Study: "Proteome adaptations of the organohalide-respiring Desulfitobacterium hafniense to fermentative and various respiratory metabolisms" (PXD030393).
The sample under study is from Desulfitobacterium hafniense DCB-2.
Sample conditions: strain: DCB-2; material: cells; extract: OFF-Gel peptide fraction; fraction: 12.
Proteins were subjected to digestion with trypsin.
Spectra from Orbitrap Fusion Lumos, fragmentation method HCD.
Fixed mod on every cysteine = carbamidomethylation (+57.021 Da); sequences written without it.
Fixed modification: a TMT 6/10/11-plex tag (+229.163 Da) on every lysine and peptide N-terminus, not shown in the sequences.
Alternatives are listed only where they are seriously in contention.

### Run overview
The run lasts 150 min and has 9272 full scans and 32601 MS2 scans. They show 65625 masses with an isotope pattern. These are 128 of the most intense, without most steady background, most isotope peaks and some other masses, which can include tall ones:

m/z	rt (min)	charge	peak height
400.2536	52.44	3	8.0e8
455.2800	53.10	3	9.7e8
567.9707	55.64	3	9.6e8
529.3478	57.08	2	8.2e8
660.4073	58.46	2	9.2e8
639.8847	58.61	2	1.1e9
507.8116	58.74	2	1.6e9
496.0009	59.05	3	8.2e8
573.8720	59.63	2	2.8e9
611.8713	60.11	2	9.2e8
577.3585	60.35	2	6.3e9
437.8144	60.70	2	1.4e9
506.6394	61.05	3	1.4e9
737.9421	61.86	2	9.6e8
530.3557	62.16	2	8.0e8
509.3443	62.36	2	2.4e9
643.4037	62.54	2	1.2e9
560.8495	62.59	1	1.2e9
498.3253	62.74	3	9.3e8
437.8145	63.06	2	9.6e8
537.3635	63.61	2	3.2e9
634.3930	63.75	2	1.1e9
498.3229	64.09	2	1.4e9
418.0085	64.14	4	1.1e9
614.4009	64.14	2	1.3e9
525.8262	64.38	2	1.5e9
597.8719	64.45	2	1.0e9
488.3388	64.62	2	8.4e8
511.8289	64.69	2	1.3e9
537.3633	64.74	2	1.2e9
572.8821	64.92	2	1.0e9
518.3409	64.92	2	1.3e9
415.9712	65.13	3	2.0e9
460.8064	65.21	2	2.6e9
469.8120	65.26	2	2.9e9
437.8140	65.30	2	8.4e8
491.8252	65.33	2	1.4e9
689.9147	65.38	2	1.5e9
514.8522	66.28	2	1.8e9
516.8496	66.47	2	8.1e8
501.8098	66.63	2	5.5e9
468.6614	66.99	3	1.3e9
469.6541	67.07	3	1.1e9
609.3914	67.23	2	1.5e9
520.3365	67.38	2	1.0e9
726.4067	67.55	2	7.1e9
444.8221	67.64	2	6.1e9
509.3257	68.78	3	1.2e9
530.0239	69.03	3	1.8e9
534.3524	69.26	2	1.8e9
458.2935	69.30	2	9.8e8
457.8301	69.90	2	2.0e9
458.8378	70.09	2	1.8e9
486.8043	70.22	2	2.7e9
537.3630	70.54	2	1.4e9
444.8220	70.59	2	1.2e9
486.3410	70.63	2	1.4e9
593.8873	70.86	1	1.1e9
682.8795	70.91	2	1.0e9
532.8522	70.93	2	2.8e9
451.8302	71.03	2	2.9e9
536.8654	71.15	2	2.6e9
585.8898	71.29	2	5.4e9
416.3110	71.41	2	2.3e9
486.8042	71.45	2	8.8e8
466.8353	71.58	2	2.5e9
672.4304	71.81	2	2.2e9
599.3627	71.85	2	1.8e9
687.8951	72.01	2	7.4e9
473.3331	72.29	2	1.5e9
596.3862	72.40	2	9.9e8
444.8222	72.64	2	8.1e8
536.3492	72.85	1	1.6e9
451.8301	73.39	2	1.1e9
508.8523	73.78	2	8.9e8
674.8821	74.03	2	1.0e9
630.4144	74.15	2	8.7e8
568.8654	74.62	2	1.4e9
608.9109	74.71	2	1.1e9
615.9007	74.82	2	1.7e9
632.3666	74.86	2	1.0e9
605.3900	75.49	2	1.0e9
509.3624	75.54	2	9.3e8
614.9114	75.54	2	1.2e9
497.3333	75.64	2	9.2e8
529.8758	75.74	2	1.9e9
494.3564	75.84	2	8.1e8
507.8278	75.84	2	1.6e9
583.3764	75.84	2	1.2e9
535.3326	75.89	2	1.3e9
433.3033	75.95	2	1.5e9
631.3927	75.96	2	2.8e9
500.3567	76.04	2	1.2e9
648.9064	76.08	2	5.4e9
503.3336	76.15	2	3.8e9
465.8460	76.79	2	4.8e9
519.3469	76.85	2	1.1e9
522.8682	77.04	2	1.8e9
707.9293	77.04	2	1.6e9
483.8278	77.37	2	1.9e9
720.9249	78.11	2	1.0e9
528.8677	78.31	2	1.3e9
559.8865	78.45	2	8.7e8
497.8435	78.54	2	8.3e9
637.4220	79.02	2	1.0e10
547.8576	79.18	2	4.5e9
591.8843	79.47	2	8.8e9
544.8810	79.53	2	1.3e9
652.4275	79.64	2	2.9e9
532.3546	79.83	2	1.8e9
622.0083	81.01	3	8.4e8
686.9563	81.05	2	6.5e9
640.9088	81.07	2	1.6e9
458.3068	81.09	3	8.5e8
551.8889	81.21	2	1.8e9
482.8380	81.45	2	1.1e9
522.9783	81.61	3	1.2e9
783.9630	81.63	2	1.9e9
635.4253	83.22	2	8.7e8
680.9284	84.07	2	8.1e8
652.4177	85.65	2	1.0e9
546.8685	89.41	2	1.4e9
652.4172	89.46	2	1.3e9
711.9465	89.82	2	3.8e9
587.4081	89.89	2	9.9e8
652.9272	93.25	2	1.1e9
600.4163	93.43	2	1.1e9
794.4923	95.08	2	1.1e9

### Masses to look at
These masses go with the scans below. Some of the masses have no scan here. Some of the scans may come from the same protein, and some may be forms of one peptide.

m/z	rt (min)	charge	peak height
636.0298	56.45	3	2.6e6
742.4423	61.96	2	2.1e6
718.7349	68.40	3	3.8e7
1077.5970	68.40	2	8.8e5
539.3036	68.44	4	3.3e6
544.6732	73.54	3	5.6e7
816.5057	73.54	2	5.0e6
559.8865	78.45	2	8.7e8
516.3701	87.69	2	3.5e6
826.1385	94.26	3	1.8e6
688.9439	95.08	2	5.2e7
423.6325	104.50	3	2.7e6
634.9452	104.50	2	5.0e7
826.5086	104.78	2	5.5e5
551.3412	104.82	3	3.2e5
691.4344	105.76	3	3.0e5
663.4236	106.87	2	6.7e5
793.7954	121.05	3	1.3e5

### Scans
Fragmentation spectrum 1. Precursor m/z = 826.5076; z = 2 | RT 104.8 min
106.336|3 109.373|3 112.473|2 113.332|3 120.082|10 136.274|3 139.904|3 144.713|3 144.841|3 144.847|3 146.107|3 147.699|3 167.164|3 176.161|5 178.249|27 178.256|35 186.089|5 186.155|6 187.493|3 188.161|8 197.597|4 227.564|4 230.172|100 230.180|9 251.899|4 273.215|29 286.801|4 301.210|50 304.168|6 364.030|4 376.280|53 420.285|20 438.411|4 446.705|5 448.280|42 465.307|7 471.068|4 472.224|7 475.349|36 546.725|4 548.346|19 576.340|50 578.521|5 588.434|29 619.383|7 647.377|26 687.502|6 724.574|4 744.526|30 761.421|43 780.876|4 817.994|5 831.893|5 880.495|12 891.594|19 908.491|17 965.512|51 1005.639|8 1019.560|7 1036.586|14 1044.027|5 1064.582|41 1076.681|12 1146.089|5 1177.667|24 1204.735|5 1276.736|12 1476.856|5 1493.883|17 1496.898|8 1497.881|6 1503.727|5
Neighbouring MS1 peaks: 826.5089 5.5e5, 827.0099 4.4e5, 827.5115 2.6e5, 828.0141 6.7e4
Identified fragments: [(230.172, "intact tag"), (376.280, "y1"), (965.512, "b7"), (576.340, "b3"), (301.210, "b1"), (761.421, "b5"), (448.280, "b2"), (1064.582, "b8"), (475.349, "y2"), (744.526, "y5"), (588.434, "y3"), (273.215, "a1"), (647.377, "b4"), (1177.667, "b9"), (420.285, "a2"), (891.594, "y6"), (548.346, "a3"), (908.491, "b6"), (1036.586, "a8"), (880.495, "a6"), (1276.736, "b10"), (1076.681, "y8"), (120.082, "immonium F"), (1005.639, "y7"), (619.383, "a4"), (687.502, "y4"), (304.168, "int. FGV"), (1204.735, "y9"), (186.089, "int. AN"), (817.994, "p-NH3^2+")]
Likeliest peptide: AFQANFGVLVK - high, 99%
Source protein: Probable glycine dehydrogenase (decarboxylating) subunit 2 (gcvPB, B8FT30)

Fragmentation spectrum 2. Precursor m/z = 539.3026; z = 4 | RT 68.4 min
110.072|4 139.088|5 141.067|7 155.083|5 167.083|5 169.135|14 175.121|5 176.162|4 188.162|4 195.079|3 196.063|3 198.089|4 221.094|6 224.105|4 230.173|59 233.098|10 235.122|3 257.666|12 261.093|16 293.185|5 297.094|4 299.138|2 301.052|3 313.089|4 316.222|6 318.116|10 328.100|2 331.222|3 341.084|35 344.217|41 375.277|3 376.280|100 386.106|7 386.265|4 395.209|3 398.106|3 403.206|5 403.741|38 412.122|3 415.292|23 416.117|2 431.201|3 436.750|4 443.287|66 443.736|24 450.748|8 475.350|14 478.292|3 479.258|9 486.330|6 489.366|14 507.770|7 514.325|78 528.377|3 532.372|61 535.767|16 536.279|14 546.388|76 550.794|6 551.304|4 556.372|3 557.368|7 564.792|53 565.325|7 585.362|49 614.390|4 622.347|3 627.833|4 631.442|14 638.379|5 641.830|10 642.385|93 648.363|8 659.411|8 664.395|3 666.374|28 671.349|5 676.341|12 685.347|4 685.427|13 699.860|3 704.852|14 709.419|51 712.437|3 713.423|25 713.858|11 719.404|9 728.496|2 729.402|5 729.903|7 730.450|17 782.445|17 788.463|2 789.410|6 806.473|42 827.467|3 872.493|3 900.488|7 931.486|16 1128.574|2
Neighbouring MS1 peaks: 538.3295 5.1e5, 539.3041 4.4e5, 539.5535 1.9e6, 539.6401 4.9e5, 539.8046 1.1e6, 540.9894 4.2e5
Identified fragments: [(376.280, "y1"), (532.372, "y3"), (230.173, "intact tag"), (564.792, "b10^2+"), (666.374, "b4"), (475.350, "y2"), (704.852, "b14-H2O^2+"), (536.279, "b9^2+"), (631.442, "y4"), (676.341, "b13-H2O^2+"), (713.858, "b14^2+"), (641.830, "b12^2+"), (479.258, "b7^2+"), (648.363, "b4-H2O"), (450.748, "b6^2+"), (900.488, "b6"), (507.770, "b8^2+"), (565.325, "b3"), (316.222, "y4^2+"), (638.379, "a4"), (685.347, "b13^2+"), (110.072, "immonium H"), (872.493, "a6"), (331.222, "b1"), (478.292, "b2"), (728.496, "y5"), (299.138, "int. GPGS"), (1128.574, "b10")]
Likeliest peptide: TFSTPHGGGGPGSGPVGVK - high, 99%
Source protein: Probable glycine dehydrogenase (decarboxylating) subunit 2 (gcvPB, B8FT30)

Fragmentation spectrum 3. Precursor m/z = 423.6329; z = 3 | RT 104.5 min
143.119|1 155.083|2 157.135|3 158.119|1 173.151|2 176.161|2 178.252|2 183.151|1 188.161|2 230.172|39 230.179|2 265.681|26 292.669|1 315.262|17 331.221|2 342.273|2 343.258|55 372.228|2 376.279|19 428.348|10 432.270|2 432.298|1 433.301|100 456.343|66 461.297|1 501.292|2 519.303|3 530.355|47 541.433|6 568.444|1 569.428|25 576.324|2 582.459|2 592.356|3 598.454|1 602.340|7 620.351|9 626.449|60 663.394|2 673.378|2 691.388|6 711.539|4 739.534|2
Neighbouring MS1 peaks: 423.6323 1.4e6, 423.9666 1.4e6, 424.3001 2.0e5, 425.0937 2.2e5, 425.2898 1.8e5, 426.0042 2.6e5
Identified fragments: [(433.301, "y2"), (456.343, "b2"), (626.449, "b4"), (343.258, "b1"), (530.355, "y3"), (230.172, "intact tag"), (265.681, "y3^2+"), (569.428, "b3"), (376.279, "y1"), (315.262, "a1"), (428.348, "a2"), (541.433, "a3"), (711.539, "a5"), (155.083, "int. PG"), (739.534, "b5"), (598.454, "a4")]
Likeliest peptide: LLIGIPGK - high, 99%
Source protein: Endonuclease MutS2 (mutS2, B8G0M9)

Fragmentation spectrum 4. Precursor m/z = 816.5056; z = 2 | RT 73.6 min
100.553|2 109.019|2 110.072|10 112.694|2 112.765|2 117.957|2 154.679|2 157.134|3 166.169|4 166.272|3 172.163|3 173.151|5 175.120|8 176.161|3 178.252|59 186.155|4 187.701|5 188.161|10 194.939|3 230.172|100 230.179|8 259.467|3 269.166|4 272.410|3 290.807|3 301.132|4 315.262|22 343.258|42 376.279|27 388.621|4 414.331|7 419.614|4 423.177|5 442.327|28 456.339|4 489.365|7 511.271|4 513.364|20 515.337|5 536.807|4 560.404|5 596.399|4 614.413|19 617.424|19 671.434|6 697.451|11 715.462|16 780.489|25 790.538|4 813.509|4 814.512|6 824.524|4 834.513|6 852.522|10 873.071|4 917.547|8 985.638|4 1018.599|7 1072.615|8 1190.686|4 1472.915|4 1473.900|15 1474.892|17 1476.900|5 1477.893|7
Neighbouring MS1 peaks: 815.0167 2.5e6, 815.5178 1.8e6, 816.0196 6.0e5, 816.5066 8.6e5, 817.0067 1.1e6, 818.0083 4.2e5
Identified fragments: [(230.172, "intact tag"), (343.258, "b1"), (442.327, "b2"), (376.279, "y1"), (780.489, "y5"), (315.262, "a1"), (513.364, "b3"), (617.424, "y4"), (614.413, "b4"), (715.462, "b5"), (697.451, "b5-H2O"), (852.522, "b6"), (110.072, "immonium H"), (917.547, "y6"), (1072.615, "b8"), (414.331, "a2"), (489.365, "y2"), (1018.599, "y7"), (834.513, "b6-H2O"), (560.404, "y3"), (1190.686, "y9"), (301.132, "int. HY"), (596.399, "b4-H2O"), (536.807, "b8^2+"), (824.524, "a6")]
Likeliest peptide: IVATTHYGALK - high, 99%
Source protein: Endonuclease MutS2 (mutS2, B8G0M9)

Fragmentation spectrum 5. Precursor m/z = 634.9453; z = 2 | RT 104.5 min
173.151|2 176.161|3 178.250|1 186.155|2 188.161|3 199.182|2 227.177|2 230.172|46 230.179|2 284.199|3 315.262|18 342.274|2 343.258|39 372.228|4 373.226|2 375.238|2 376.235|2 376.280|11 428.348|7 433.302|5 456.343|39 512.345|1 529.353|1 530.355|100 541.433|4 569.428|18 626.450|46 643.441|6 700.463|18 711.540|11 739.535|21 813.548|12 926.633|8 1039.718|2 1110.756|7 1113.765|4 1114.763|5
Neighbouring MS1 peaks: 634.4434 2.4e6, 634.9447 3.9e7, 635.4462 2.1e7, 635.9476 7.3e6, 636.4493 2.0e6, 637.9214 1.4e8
The same neutral mass as scan 3, in a different charge state and at about the same time. Shared peaks include that scan's b1, b2, b3, b4, b5, y1, y2 and y3.
Identified fragments: [(530.355, "y3"), (230.172, "intact tag"), (626.450, "b4"), (456.343, "b2"), (343.258, "b1"), (739.535, "b5"), (700.463, "y5"), (315.262, "a1"), (569.428, "b3"), (813.548, "y6"), (376.280, "y1"), (711.540, "a5"), (926.633, "y7"), (428.348, "a2"), (643.441, "y4"), (433.302, "y2"), (541.433, "a3"), (284.199, "int. LIG"), (199.182, "int. LI-CO"), (227.177, "int. LI"), (512.345, "y3-H2O")]
Likeliest peptide: LLIGIPGK - high, 99%
Source protein: Endonuclease MutS2 (mutS2, B8G0M9)

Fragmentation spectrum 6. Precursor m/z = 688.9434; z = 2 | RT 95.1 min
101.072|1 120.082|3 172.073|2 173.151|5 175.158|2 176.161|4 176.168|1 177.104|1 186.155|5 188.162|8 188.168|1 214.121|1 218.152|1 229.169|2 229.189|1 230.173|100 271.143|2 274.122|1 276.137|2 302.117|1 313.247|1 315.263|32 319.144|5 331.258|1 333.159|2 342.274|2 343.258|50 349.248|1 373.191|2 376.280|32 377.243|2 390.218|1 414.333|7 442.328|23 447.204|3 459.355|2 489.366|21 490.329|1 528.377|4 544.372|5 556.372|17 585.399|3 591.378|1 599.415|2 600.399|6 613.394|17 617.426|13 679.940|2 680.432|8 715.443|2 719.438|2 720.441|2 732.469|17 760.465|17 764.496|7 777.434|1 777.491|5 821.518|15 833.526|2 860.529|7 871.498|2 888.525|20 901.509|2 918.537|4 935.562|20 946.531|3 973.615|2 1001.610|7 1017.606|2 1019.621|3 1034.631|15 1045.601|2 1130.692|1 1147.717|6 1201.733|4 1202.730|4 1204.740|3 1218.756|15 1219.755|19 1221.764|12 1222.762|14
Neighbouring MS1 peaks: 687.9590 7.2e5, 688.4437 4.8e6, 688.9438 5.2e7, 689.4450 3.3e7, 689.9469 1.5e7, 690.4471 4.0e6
Identified fragments: [(230.173, "intact tag"), (343.258, "b1"), (315.263, "a1"), (376.280, "y1"), (442.328, "b2"), (489.366, "y2"), (888.525, "b6"), (935.562, "y6"), (556.372, "b3"), (760.465, "b5"), (732.469, "a5"), (613.394, "b4"), (821.518, "y5"), (1034.631, "y7"), (617.426, "y3"), (680.432, "p-NH3^2+"), (414.333, "a2"), (1001.610, "b7"), (764.496, "y4"), (860.529, "a6"), (600.399, "y3-NH3"), (319.144, "int. NGF"), (918.537, "y6-NH3"), (528.377, "a3"), (120.082, "immonium F"), (585.399, "a4"), (447.204, "int. NGFQ"), (271.143, "int. VNG"), (333.159, "int. GFQ"), (1017.606, "y7-NH3"), (871.498, "b6-NH3"), (973.615, "a7"), (276.137, "int. FQ"), (679.940, "p-H2O^2+"), (172.073, "int. NG"), (599.415, "y3-H2O"), (214.121, "int. VN"), (101.072, "immonium Q")]
Likeliest peptide: LVNGFQLK - high, 99%
Source protein: RNA-binding protein Hfq (hfq, B8FWE3)

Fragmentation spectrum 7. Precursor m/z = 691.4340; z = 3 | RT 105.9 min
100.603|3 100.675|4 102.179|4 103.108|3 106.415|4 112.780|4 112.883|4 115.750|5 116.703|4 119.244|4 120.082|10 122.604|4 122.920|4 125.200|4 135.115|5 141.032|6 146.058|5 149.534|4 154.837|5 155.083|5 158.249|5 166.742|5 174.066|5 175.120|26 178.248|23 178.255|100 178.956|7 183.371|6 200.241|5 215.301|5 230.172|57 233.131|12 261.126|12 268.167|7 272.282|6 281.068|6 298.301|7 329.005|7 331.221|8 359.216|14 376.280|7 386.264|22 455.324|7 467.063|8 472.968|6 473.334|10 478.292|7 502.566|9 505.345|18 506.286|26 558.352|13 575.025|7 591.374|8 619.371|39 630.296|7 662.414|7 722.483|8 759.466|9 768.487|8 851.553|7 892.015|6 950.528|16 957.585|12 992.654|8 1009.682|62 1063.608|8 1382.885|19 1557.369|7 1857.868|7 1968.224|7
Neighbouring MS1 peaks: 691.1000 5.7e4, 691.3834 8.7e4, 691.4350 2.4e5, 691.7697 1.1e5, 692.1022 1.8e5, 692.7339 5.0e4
Identified fragments: [(1009.682, "y7"), (230.172, "intact tag"), (619.371, "b3"), (506.286, "b2"), (175.120, "y1"), (1382.885, "y10"), (505.345, "y7^2+"), (950.528, "b6"), (359.216, "b1"), (120.082, "immonium F"), (759.466, "b9^2+"), (722.483, "int. PKPVA"), (591.374, "a3"), (992.654, "y7-NH3"), (1063.608, "b7"), (331.221, "a1"), (268.167, "int. PVA"), (478.292, "a2")]
Likeliest peptide: EFLAPYLPKPVAIR - high, 99%
Source protein: Probable glycine dehydrogenase (decarboxylating) subunit 2 (gcvPB, B8FT30)

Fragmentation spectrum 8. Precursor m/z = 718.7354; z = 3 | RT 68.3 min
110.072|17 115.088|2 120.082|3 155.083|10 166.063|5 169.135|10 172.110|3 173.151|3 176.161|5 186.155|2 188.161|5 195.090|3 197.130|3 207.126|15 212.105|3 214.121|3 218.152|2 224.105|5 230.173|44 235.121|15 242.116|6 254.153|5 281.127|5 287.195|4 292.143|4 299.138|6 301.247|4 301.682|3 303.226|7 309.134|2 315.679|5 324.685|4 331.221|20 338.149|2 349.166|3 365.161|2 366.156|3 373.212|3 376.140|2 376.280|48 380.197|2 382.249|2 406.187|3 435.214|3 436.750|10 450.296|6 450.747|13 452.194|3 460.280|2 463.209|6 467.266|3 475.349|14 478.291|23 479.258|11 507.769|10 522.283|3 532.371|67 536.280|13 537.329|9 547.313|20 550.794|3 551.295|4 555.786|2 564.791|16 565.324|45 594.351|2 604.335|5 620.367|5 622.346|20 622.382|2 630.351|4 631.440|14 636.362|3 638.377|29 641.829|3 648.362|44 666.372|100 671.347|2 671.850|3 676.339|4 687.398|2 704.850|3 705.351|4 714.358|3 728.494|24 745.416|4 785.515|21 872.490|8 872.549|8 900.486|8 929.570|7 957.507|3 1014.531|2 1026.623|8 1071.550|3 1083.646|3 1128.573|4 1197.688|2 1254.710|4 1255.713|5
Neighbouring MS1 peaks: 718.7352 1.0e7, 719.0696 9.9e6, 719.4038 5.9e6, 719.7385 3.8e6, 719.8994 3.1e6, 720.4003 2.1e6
Same neutral mass as scan 2, in a different charge state and at about the same time. The peaks in common include that scan's b10, b10^2+, b12^2+, y1, y2, y3, y4 and y5.
Identified fragments: [(666.372, "b4"), (532.371, "y3"), (376.280, "y1"), (565.324, "b3"), (230.173, "intact tag"), (648.362, "b4-H2O"), (638.377, "a4"), (728.494, "y5"), (478.291, "b2"), (785.515, "y6"), (547.313, "b3-H2O"), (331.221, "b1"), (110.072, "immonium H"), (564.791, "b10^2+"), (235.121, "int. PH"), (207.126, "int. PH-CO"), (475.349, "y2"), (631.440, "y4"), (450.747, "b6^2+"), (536.280, "b9^2+"), (479.258, "b7^2+"), (155.083, "int. GP"), (507.769, "b8^2+"), (169.135, "int. PV-CO"), (537.329, "a3"), (900.486, "b6"), (1026.623, "y9"), (872.490, "a6"), (872.549, "y7"), (929.570, "y8"), (303.226, "a1"), (450.296, "a2"), (242.116, "int. PGS"), (299.138, "int. GPGS"), (463.209, "int. PHGGGG"), (1255.713, "y13 iso1"), (224.105, "int. PGS-H2O"), (254.153, "int. GPV"), (1254.710, "y13"), (292.143, "int. PHG"), (745.416, "b5-H2O"), (676.339, "b13-H2O^2+"), (705.351, "b14-H2O^2+ iso1"), (1128.573, "b10"), (641.829, "b12^2+"), (406.187, "int. PHGGG"), (120.082, "immonium F"), (957.507, "b7"), (1083.646, "y10"), (195.090, "int. HG"), (1071.550, "b9"), (704.850, "b14-H2O^2+"), (197.130, "int. PV"), (212.105, "int. GGP"), (349.166, "int. PHGG"), (1197.688, "y12"), (460.280, "b2-H2O"), (309.134, "int. HGGG"), (555.786, "b10-H2O^2+"), (1014.531, "b8")]
Likeliest peptide: TFSTPHGGGGPGSGPVGVK - high, 99%
Source protein: Probable glycine dehydrogenase (decarboxylating) subunit 2 (gcvPB, B8FT30)

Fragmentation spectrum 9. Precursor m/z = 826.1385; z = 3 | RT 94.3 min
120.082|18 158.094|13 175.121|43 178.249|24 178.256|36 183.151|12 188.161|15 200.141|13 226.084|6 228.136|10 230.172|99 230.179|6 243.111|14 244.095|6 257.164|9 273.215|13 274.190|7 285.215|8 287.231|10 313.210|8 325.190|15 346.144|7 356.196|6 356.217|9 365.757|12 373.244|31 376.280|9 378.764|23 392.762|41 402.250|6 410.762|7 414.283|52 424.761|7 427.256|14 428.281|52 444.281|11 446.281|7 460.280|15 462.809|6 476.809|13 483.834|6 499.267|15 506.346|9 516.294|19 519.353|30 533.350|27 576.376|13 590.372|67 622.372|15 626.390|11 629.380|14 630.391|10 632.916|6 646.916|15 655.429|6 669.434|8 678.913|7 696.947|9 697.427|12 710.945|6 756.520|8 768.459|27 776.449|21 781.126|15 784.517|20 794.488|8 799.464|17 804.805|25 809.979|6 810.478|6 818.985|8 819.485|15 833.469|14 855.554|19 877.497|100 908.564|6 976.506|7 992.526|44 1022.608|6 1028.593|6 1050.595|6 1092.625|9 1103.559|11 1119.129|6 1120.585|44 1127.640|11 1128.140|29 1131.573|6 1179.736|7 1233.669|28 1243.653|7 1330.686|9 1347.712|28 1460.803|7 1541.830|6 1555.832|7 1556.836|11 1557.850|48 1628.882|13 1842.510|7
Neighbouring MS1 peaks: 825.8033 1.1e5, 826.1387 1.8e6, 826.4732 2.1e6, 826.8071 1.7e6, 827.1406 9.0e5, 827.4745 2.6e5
Identified fragments: [(877.497, "y7"), (230.172, "intact tag"), (1557.850, "y13"), (1120.585, "y9"), (992.526, "y8"), (175.121, "y1"), (1233.669, "y10"), (1347.712, "y11"), (804.805, "p-CH4SO^3+"), (776.449, "y6"), (784.517, "b3-CH4SO"), (516.294, "y4"), (855.554, "b4-CH4SO"), (120.082, "immonium F"), (499.267, "y4-NH3"), (460.280, "b4^2+"), (622.372, "b7^2+"), (325.190, "int. PIN"), (427.256, "b2-CH4SO"), (629.380, "y5"), (1628.882, "y14"), (158.094, "y1-NH3"), (1103.559, "y9-NH3"), (257.164, "y2-NH3"), (1330.686, "y11-NH3"), (678.913, "b8^2+"), (424.761, "b3^2+"), (274.190, "y2"), (1179.736, "b7-CH4SO"), (1460.803, "y12"), (1050.595, "y16^2+"), (402.250, "y3"), (356.196, "int. NLQ")]
Likeliest peptide: M[+15.9949]NKAPINLQDTFLNQVR - high, 99%
Source protein: RNA-binding protein Hfq (hfq, B8FWE3)

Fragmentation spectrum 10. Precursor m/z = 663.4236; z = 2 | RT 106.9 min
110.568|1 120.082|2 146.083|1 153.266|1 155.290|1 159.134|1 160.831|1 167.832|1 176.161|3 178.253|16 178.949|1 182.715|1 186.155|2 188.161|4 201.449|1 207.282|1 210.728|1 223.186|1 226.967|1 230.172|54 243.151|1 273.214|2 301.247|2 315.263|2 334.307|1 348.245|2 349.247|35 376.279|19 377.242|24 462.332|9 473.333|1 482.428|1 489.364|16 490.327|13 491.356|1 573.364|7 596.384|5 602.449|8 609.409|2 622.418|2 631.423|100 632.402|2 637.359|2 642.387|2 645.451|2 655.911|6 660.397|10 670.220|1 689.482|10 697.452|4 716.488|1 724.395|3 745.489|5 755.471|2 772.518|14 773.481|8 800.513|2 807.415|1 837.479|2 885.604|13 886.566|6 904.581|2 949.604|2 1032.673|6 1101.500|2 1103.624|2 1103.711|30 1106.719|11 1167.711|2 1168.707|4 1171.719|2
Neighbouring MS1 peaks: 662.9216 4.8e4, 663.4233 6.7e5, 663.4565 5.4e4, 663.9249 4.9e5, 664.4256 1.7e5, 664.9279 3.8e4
Identified fragments: [(631.423, "p-CH4SO^2+"), (230.172, "intact tag"), (349.247, "a1"), (377.242, "b1"), (376.279, "y1"), (489.364, "y2"), (772.518, "y5-CH4SO"), (885.604, "y6-CH4SO"), (490.327, "b2"), (660.397, "b4-CH4SO"), (689.482, "y4"), (462.332, "a2"), (773.481, "b5-CH4SO"), (602.449, "y3"), (573.364, "b3-CH4SO"), (886.566, "b6-CH4SO"), (724.395, "b4"), (949.604, "y6"), (120.082, "immonium F"), (637.359, "b3"), (837.479, "b5")]
Likeliest peptide: FLM[+15.9949]SILK - high, 99%
Source protein: Probable glycine dehydrogenase (decarboxylating) subunit 2 (gcvPB, B8FT30)

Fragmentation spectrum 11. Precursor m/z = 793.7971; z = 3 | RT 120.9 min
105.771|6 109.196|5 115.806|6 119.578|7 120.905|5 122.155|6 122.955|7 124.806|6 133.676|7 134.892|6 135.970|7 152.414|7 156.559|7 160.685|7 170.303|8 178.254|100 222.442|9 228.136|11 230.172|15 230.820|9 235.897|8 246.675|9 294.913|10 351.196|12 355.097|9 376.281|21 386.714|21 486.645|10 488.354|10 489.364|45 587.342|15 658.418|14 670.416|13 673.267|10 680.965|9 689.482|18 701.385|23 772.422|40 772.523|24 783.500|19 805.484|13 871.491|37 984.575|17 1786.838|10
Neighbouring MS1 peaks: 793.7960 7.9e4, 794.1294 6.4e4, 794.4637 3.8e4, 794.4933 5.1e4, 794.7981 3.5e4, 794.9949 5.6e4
Relative to scan 10, the neutral mass is about 1053.54 Da heavier. The peaks in common include scan 10's y1, y2 and y4.
Identified fragments: [(489.364, "y2"), (772.422, "b6"), (871.491, "b7"), (772.523, "y5-CH4SO"), (701.385, "b5"), (376.281, "y1"), (689.482, "y4"), (984.575, "b8"), (587.342, "b4"), (230.172, "intact tag")]
Likeliest peptide: AASQNAVLNANFLM[+15.9949]SILK - fairly high, 90%
Source protein: Probable glycine dehydrogenase (decarboxylating) subunit 2 (gcvPB, B8FT30)

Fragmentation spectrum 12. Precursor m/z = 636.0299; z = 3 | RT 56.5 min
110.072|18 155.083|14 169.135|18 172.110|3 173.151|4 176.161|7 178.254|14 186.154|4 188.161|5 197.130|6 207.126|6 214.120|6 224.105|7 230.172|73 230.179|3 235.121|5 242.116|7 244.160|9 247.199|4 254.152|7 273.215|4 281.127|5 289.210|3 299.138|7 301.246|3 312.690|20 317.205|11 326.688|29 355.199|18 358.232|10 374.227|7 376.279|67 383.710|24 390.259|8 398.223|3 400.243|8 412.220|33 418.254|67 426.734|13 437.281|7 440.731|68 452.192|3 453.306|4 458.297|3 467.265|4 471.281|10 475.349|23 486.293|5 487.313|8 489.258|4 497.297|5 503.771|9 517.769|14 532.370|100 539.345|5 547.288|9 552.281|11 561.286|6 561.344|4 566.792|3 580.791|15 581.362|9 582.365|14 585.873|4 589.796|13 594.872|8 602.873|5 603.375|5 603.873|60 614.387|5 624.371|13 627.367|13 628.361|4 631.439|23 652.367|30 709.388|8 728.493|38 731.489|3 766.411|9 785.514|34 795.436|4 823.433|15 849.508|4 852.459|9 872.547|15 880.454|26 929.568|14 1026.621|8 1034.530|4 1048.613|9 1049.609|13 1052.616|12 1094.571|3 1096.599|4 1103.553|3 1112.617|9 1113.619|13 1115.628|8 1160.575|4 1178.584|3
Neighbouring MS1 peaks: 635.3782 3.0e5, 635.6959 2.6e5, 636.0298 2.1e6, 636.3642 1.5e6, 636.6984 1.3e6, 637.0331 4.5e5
Compared with scan 2, this peptide measures about 248.11 Da lighter. The peaks in common include that scan's y1, y2, y3, y4 and y5. Moved by the same mass, divided by the ion's charge: that scan's b3 to 317.205 (b1 here), b4 to 418.254 (b2 here), b6 to 652.367 (b4 here), b6^2+ to 326.688 (b4^2+ here), b7^2+ to 355.199 (b5^2+ here).
Identified fragments: [(532.370, "y3"), (230.172, "intact tag"), (440.731, "b8^2+"), (418.254, "b2"), (376.279, "y1"), (728.493, "y5"), (785.514, "y6"), (412.220, "b7^2+"), (652.367, "b4"), (326.688, "b4^2+"), (880.454, "b8"), (383.710, "b6^2+"), (631.439, "y4"), (475.349, "y2"), (355.199, "b5^2+"), (169.135, "int. PV-CO"), (110.072, "immonium H"), (580.791, "b12-H2O^2+"), (823.433, "b7"), (872.547, "y7"), (155.083, "int. GP"), (517.769, "b10^2+"), (929.568, "y8"), (624.371, "a4"), (589.796, "b12^2+"), (552.281, "b11-H2O^2+"), (317.205, "b1"), (852.459, "a8"), (766.411, "b6"), (1026.621, "y9"), (400.243, "b2-H2O"), (709.388, "b5"), (390.259, "a2"), (487.313, "a3"), (224.105, "int. PGS-H2O"), (242.116, "int. PGS"), (254.152, "int. GPV"), (299.138, "int. GPGS"), (197.130, "int. PV"), (207.126, "int. PH-CO"), (561.286, "b11^2+"), (235.121, "int. PH"), (497.297, "b3-H2O"), (489.258, "b9^2+"), (795.436, "y16^2+"), (1034.530, "b10"), (1160.575, "b12-H2O"), (1178.584, "b12"), (1103.553, "b11-H2O"), (289.210, "a1")]
Likeliest peptide: STPHGGGGPGSGPVGVK - high, 99%
Source protein: Probable glycine dehydrogenase (decarboxylating) subunit 2 (gcvPB, B8FT30)

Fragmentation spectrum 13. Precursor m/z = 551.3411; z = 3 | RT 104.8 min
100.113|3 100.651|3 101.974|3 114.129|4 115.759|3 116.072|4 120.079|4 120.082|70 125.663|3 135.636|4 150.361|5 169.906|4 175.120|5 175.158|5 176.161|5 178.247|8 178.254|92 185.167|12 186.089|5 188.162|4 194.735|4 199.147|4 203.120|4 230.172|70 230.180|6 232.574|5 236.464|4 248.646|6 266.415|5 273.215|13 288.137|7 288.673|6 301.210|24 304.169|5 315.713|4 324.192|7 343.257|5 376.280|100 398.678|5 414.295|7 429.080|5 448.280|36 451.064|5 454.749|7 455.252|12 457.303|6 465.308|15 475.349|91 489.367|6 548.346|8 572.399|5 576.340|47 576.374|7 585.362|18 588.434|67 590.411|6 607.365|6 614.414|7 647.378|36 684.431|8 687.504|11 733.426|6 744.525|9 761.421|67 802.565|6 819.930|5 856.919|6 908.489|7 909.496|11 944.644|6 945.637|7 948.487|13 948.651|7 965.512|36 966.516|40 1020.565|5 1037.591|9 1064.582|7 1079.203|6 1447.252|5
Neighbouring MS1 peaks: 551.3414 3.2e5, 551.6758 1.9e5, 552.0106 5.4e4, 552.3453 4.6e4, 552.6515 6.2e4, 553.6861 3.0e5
The same neutral mass as scan 1, in a different charge state and at about the same time. Recurring here: that scan's b6, b7, b8, y1, y2, y3, y4 and y5.
Identified fragments: [(376.280, "y1"), (475.349, "y2"), (120.082, "immonium F"), (230.172, "intact tag"), (761.421, "b5"), (588.434, "y3"), (576.340, "b3"), (966.516, "b7 iso1"), (965.512, "b7"), (647.378, "b4"), (448.280, "b2"), (301.210, "b1"), (948.487, "b7-NH3"), (273.215, "a1"), (687.504, "y4"), (744.525, "y5"), (548.346, "a3"), (1064.582, "b8"), (908.489, "b6"), (733.426, "a5"), (304.169, "int. FGV"), (186.089, "int. AN")]
Likeliest peptide: AFQANFGVLVK - high, 99%
Source protein: Probable glycine dehydrogenase (decarboxylating) subunit 2 (gcvPB, B8FT30)

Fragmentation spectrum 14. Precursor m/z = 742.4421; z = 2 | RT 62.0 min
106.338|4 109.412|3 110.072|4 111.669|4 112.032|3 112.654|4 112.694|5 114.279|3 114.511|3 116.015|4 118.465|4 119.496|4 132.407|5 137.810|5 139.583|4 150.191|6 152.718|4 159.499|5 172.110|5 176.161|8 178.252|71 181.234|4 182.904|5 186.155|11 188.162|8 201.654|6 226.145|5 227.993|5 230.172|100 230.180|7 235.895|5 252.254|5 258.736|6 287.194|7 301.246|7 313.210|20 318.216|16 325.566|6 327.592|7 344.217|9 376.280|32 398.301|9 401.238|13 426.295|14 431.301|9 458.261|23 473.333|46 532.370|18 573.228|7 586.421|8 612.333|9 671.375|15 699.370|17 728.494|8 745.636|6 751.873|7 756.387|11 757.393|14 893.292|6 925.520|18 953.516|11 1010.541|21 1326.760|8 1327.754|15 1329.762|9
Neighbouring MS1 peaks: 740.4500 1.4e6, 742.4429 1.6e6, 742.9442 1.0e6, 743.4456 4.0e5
Relative to scan 12, this peptide measures about 422.20 Da lighter. Shared peaks include scan 12's y1, y3 and y5. Moved by the same mass: scan 12's b5 to 287.194 (b1 here), b6 to 344.217 (b2 here), b7 to 401.238 (b3 here), b8 to 458.261 (b4 here), b10 to 612.333 (b6 here).
Identified fragments: [(230.172, "intact tag"), (376.280, "y1"), (458.261, "b4"), (532.370, "y3"), (699.370, "b7"), (671.375, "a7"), (401.238, "b3"), (756.387, "b8"), (612.333, "b6"), (344.217, "b2"), (728.494, "y5"), (287.194, "b1")]
Likeliest peptide: GGGGPGSGPVGVK - high, 99%
Source protein: Probable glycine dehydrogenase (decarboxylating) subunit 2 (gcvPB, B8FT30)

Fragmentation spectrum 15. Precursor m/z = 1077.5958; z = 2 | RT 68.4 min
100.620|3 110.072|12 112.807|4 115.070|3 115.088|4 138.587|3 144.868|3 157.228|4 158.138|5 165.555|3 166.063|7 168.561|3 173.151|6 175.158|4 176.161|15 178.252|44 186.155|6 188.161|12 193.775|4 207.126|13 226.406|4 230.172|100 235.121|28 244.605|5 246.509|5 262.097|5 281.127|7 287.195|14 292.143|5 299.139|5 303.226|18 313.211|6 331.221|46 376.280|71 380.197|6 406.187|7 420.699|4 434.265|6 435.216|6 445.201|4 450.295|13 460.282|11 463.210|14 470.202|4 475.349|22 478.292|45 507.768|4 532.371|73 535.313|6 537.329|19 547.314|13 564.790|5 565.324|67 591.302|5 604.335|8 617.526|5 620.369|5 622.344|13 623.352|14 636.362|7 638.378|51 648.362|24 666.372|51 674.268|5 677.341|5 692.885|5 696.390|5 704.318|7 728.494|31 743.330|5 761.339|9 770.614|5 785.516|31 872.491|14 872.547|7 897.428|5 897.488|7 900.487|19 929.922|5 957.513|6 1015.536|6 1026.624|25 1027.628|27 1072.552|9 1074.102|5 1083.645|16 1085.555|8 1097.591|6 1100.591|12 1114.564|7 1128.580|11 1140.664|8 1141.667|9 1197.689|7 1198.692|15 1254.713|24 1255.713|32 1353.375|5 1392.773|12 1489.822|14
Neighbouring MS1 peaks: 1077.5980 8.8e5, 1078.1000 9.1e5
Same neutral mass as scan 2, in a different charge state and at about the same time. Recurring here: scan 2's b4, b6, b10, b10^2+, y1, y2, y3 and y5.
Identified fragments: [(230.172, "intact tag"), (532.371, "y3"), (376.280, "y1"), (565.324, "b3"), (666.372, "b4"), (638.378, "a4"), (331.221, "b1"), (478.292, "b2"), (1255.713, "y13 iso1"), (785.516, "y6"), (728.494, "y5"), (235.121, "int. PH"), (1027.628, "y9 iso1"), (1026.624, "y9"), (648.362, "b4-H2O"), (1254.713, "y13"), (475.349, "y2"), (900.487, "b6"), (537.329, "a3"), (303.226, "a1"), (1083.645, "y10"), (463.210, "int. PHGGGG"), (872.491, "a6"), (207.126, "int. PH-CO"), (450.295, "a2"), (547.314, "b3-H2O"), (110.072, "immonium H"), (460.282, "b2-H2O"), (1128.580, "b10"), (1141.667, "y11 iso1"), (1140.664, "y11"), (1197.689, "y12"), (872.547, "y7"), (406.187, "int. PHGGG"), (957.513, "b7"), (299.139, "int. GPGS"), (696.390, "y14^2+"), (292.143, "int. PHG"), (564.790, "b10^2+")]
Likeliest peptide: TFSTPHGGGGPGSGPVGVK - high, 99%
Source protein: Probable glycine dehydrogenase (decarboxylating) subunit 2 (gcvPB, B8FT30)

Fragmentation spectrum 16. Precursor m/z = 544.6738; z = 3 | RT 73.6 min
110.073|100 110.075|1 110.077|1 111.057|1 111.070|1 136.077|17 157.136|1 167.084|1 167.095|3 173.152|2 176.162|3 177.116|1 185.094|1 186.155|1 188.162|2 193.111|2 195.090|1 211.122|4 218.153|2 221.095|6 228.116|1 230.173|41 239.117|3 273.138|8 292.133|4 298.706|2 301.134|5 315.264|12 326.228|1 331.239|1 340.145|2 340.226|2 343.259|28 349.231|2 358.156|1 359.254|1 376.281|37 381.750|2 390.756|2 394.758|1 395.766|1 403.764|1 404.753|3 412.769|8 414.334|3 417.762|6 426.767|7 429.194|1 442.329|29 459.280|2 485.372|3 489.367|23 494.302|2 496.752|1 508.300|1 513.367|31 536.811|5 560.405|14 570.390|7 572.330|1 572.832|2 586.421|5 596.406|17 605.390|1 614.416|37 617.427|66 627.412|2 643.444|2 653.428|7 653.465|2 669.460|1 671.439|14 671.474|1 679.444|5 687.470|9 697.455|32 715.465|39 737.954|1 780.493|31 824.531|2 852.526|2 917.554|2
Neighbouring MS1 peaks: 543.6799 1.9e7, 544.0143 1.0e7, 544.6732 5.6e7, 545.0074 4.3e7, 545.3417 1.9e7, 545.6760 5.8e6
The same neutral mass as scan 4, at another charge and at about the same time. Shared peaks include that scan's b6, b8^2+, y1, y2, y3, y4, y5 and y6.
Identified fragments: [(110.073, "immonium H"), (617.427, "y4"), (230.173, "intact tag"), (715.465, "b5"), (376.281, "y1"), (614.416, "b4"), (697.455, "b5-H2O"), (513.367, "b3"), (780.493, "y5"), (442.329, "b2"), (343.259, "b1"), (489.367, "y2"), (136.077, "immonium Y"), (596.406, "b4-H2O"), (560.405, "y3"), (315.264, "a1"), (687.470, "a5"), (273.138, "int. HY-CO"), (426.767, "b6^2+"), (417.762, "b6-H2O^2+"), (221.095, "int. YG"), (301.134, "int. HY"), (536.811, "b8^2+"), (586.421, "a4"), (211.122, "int. TH-CO"), (292.133, "int. YGA"), (239.117, "int. TH"), (414.334, "a2"), (485.372, "a3"), (459.280, "y6^2+"), (917.554, "y6"), (572.832, "b9^2+ iso1"), (852.526, "b6"), (824.531, "a6"), (508.300, "b7^2+"), (572.330, "b9^2+"), (358.156, "int. HYG"), (359.254, "y1-NH3"), (429.194, "int. HYGA")]
Likeliest peptide: IVATTHYGALK - high, 99%
Source protein: Endonuclease MutS2 (mutS2, B8G0M9)

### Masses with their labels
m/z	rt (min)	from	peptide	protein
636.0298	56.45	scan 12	STPHGGGGPGSGPVGVK	gcvPB
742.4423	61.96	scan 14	GGGGPGSGPVGVK	gcvPB
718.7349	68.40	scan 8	TFSTPHGGGGPGSGPVGVK	gcvPB
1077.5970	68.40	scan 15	TFSTPHGGGGPGSGPVGVK	gcvPB
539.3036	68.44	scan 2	TFSTPHGGGGPGSGPVGVK	gcvPB
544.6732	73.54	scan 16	IVATTHYGALK	mutS2
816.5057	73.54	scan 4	IVATTHYGALK	mutS2
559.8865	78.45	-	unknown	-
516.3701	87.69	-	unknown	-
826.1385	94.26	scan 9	M[+15.9949]NKAPINLQDTFLNQVR	hfq
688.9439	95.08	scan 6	LVNGFQLK	hfq
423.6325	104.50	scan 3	LLIGIPGK	mutS2
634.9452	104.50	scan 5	LLIGIPGK	mutS2
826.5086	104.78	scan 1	AFQANFGVLVK	gcvPB
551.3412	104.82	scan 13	AFQANFGVLVK	gcvPB
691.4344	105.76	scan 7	EFLAPYLPKPVAIR	gcvPB
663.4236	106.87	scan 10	FLM[+15.9949]SILK	gcvPB
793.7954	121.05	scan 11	AASQNAVLNANFLM[+15.9949]SILK	gcvPB

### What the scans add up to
- Scans 1, 2, 7, 8, 10, 11, 12, 13, 14 and 15: 7 peptides of Probable glycine dehydrogenase (decarboxylating) subunit 2 (gcvPB, B8FT30). These scans cover residues 273-305, 326-336 and 351-368 of its 487 residues.
- Scans 3, 4, 5 and 16: 2 peptides of Endonuclease MutS2 (mutS2, B8G0M9). These scans cover residues 442-452 and 479-486 of its 789 residues.
- Scans 6 and 9: 2 peptides of RNA-binding protein Hfq (hfq, B8FWE3). These scans cover residues 1-17 and 27-34 of its 83 residues.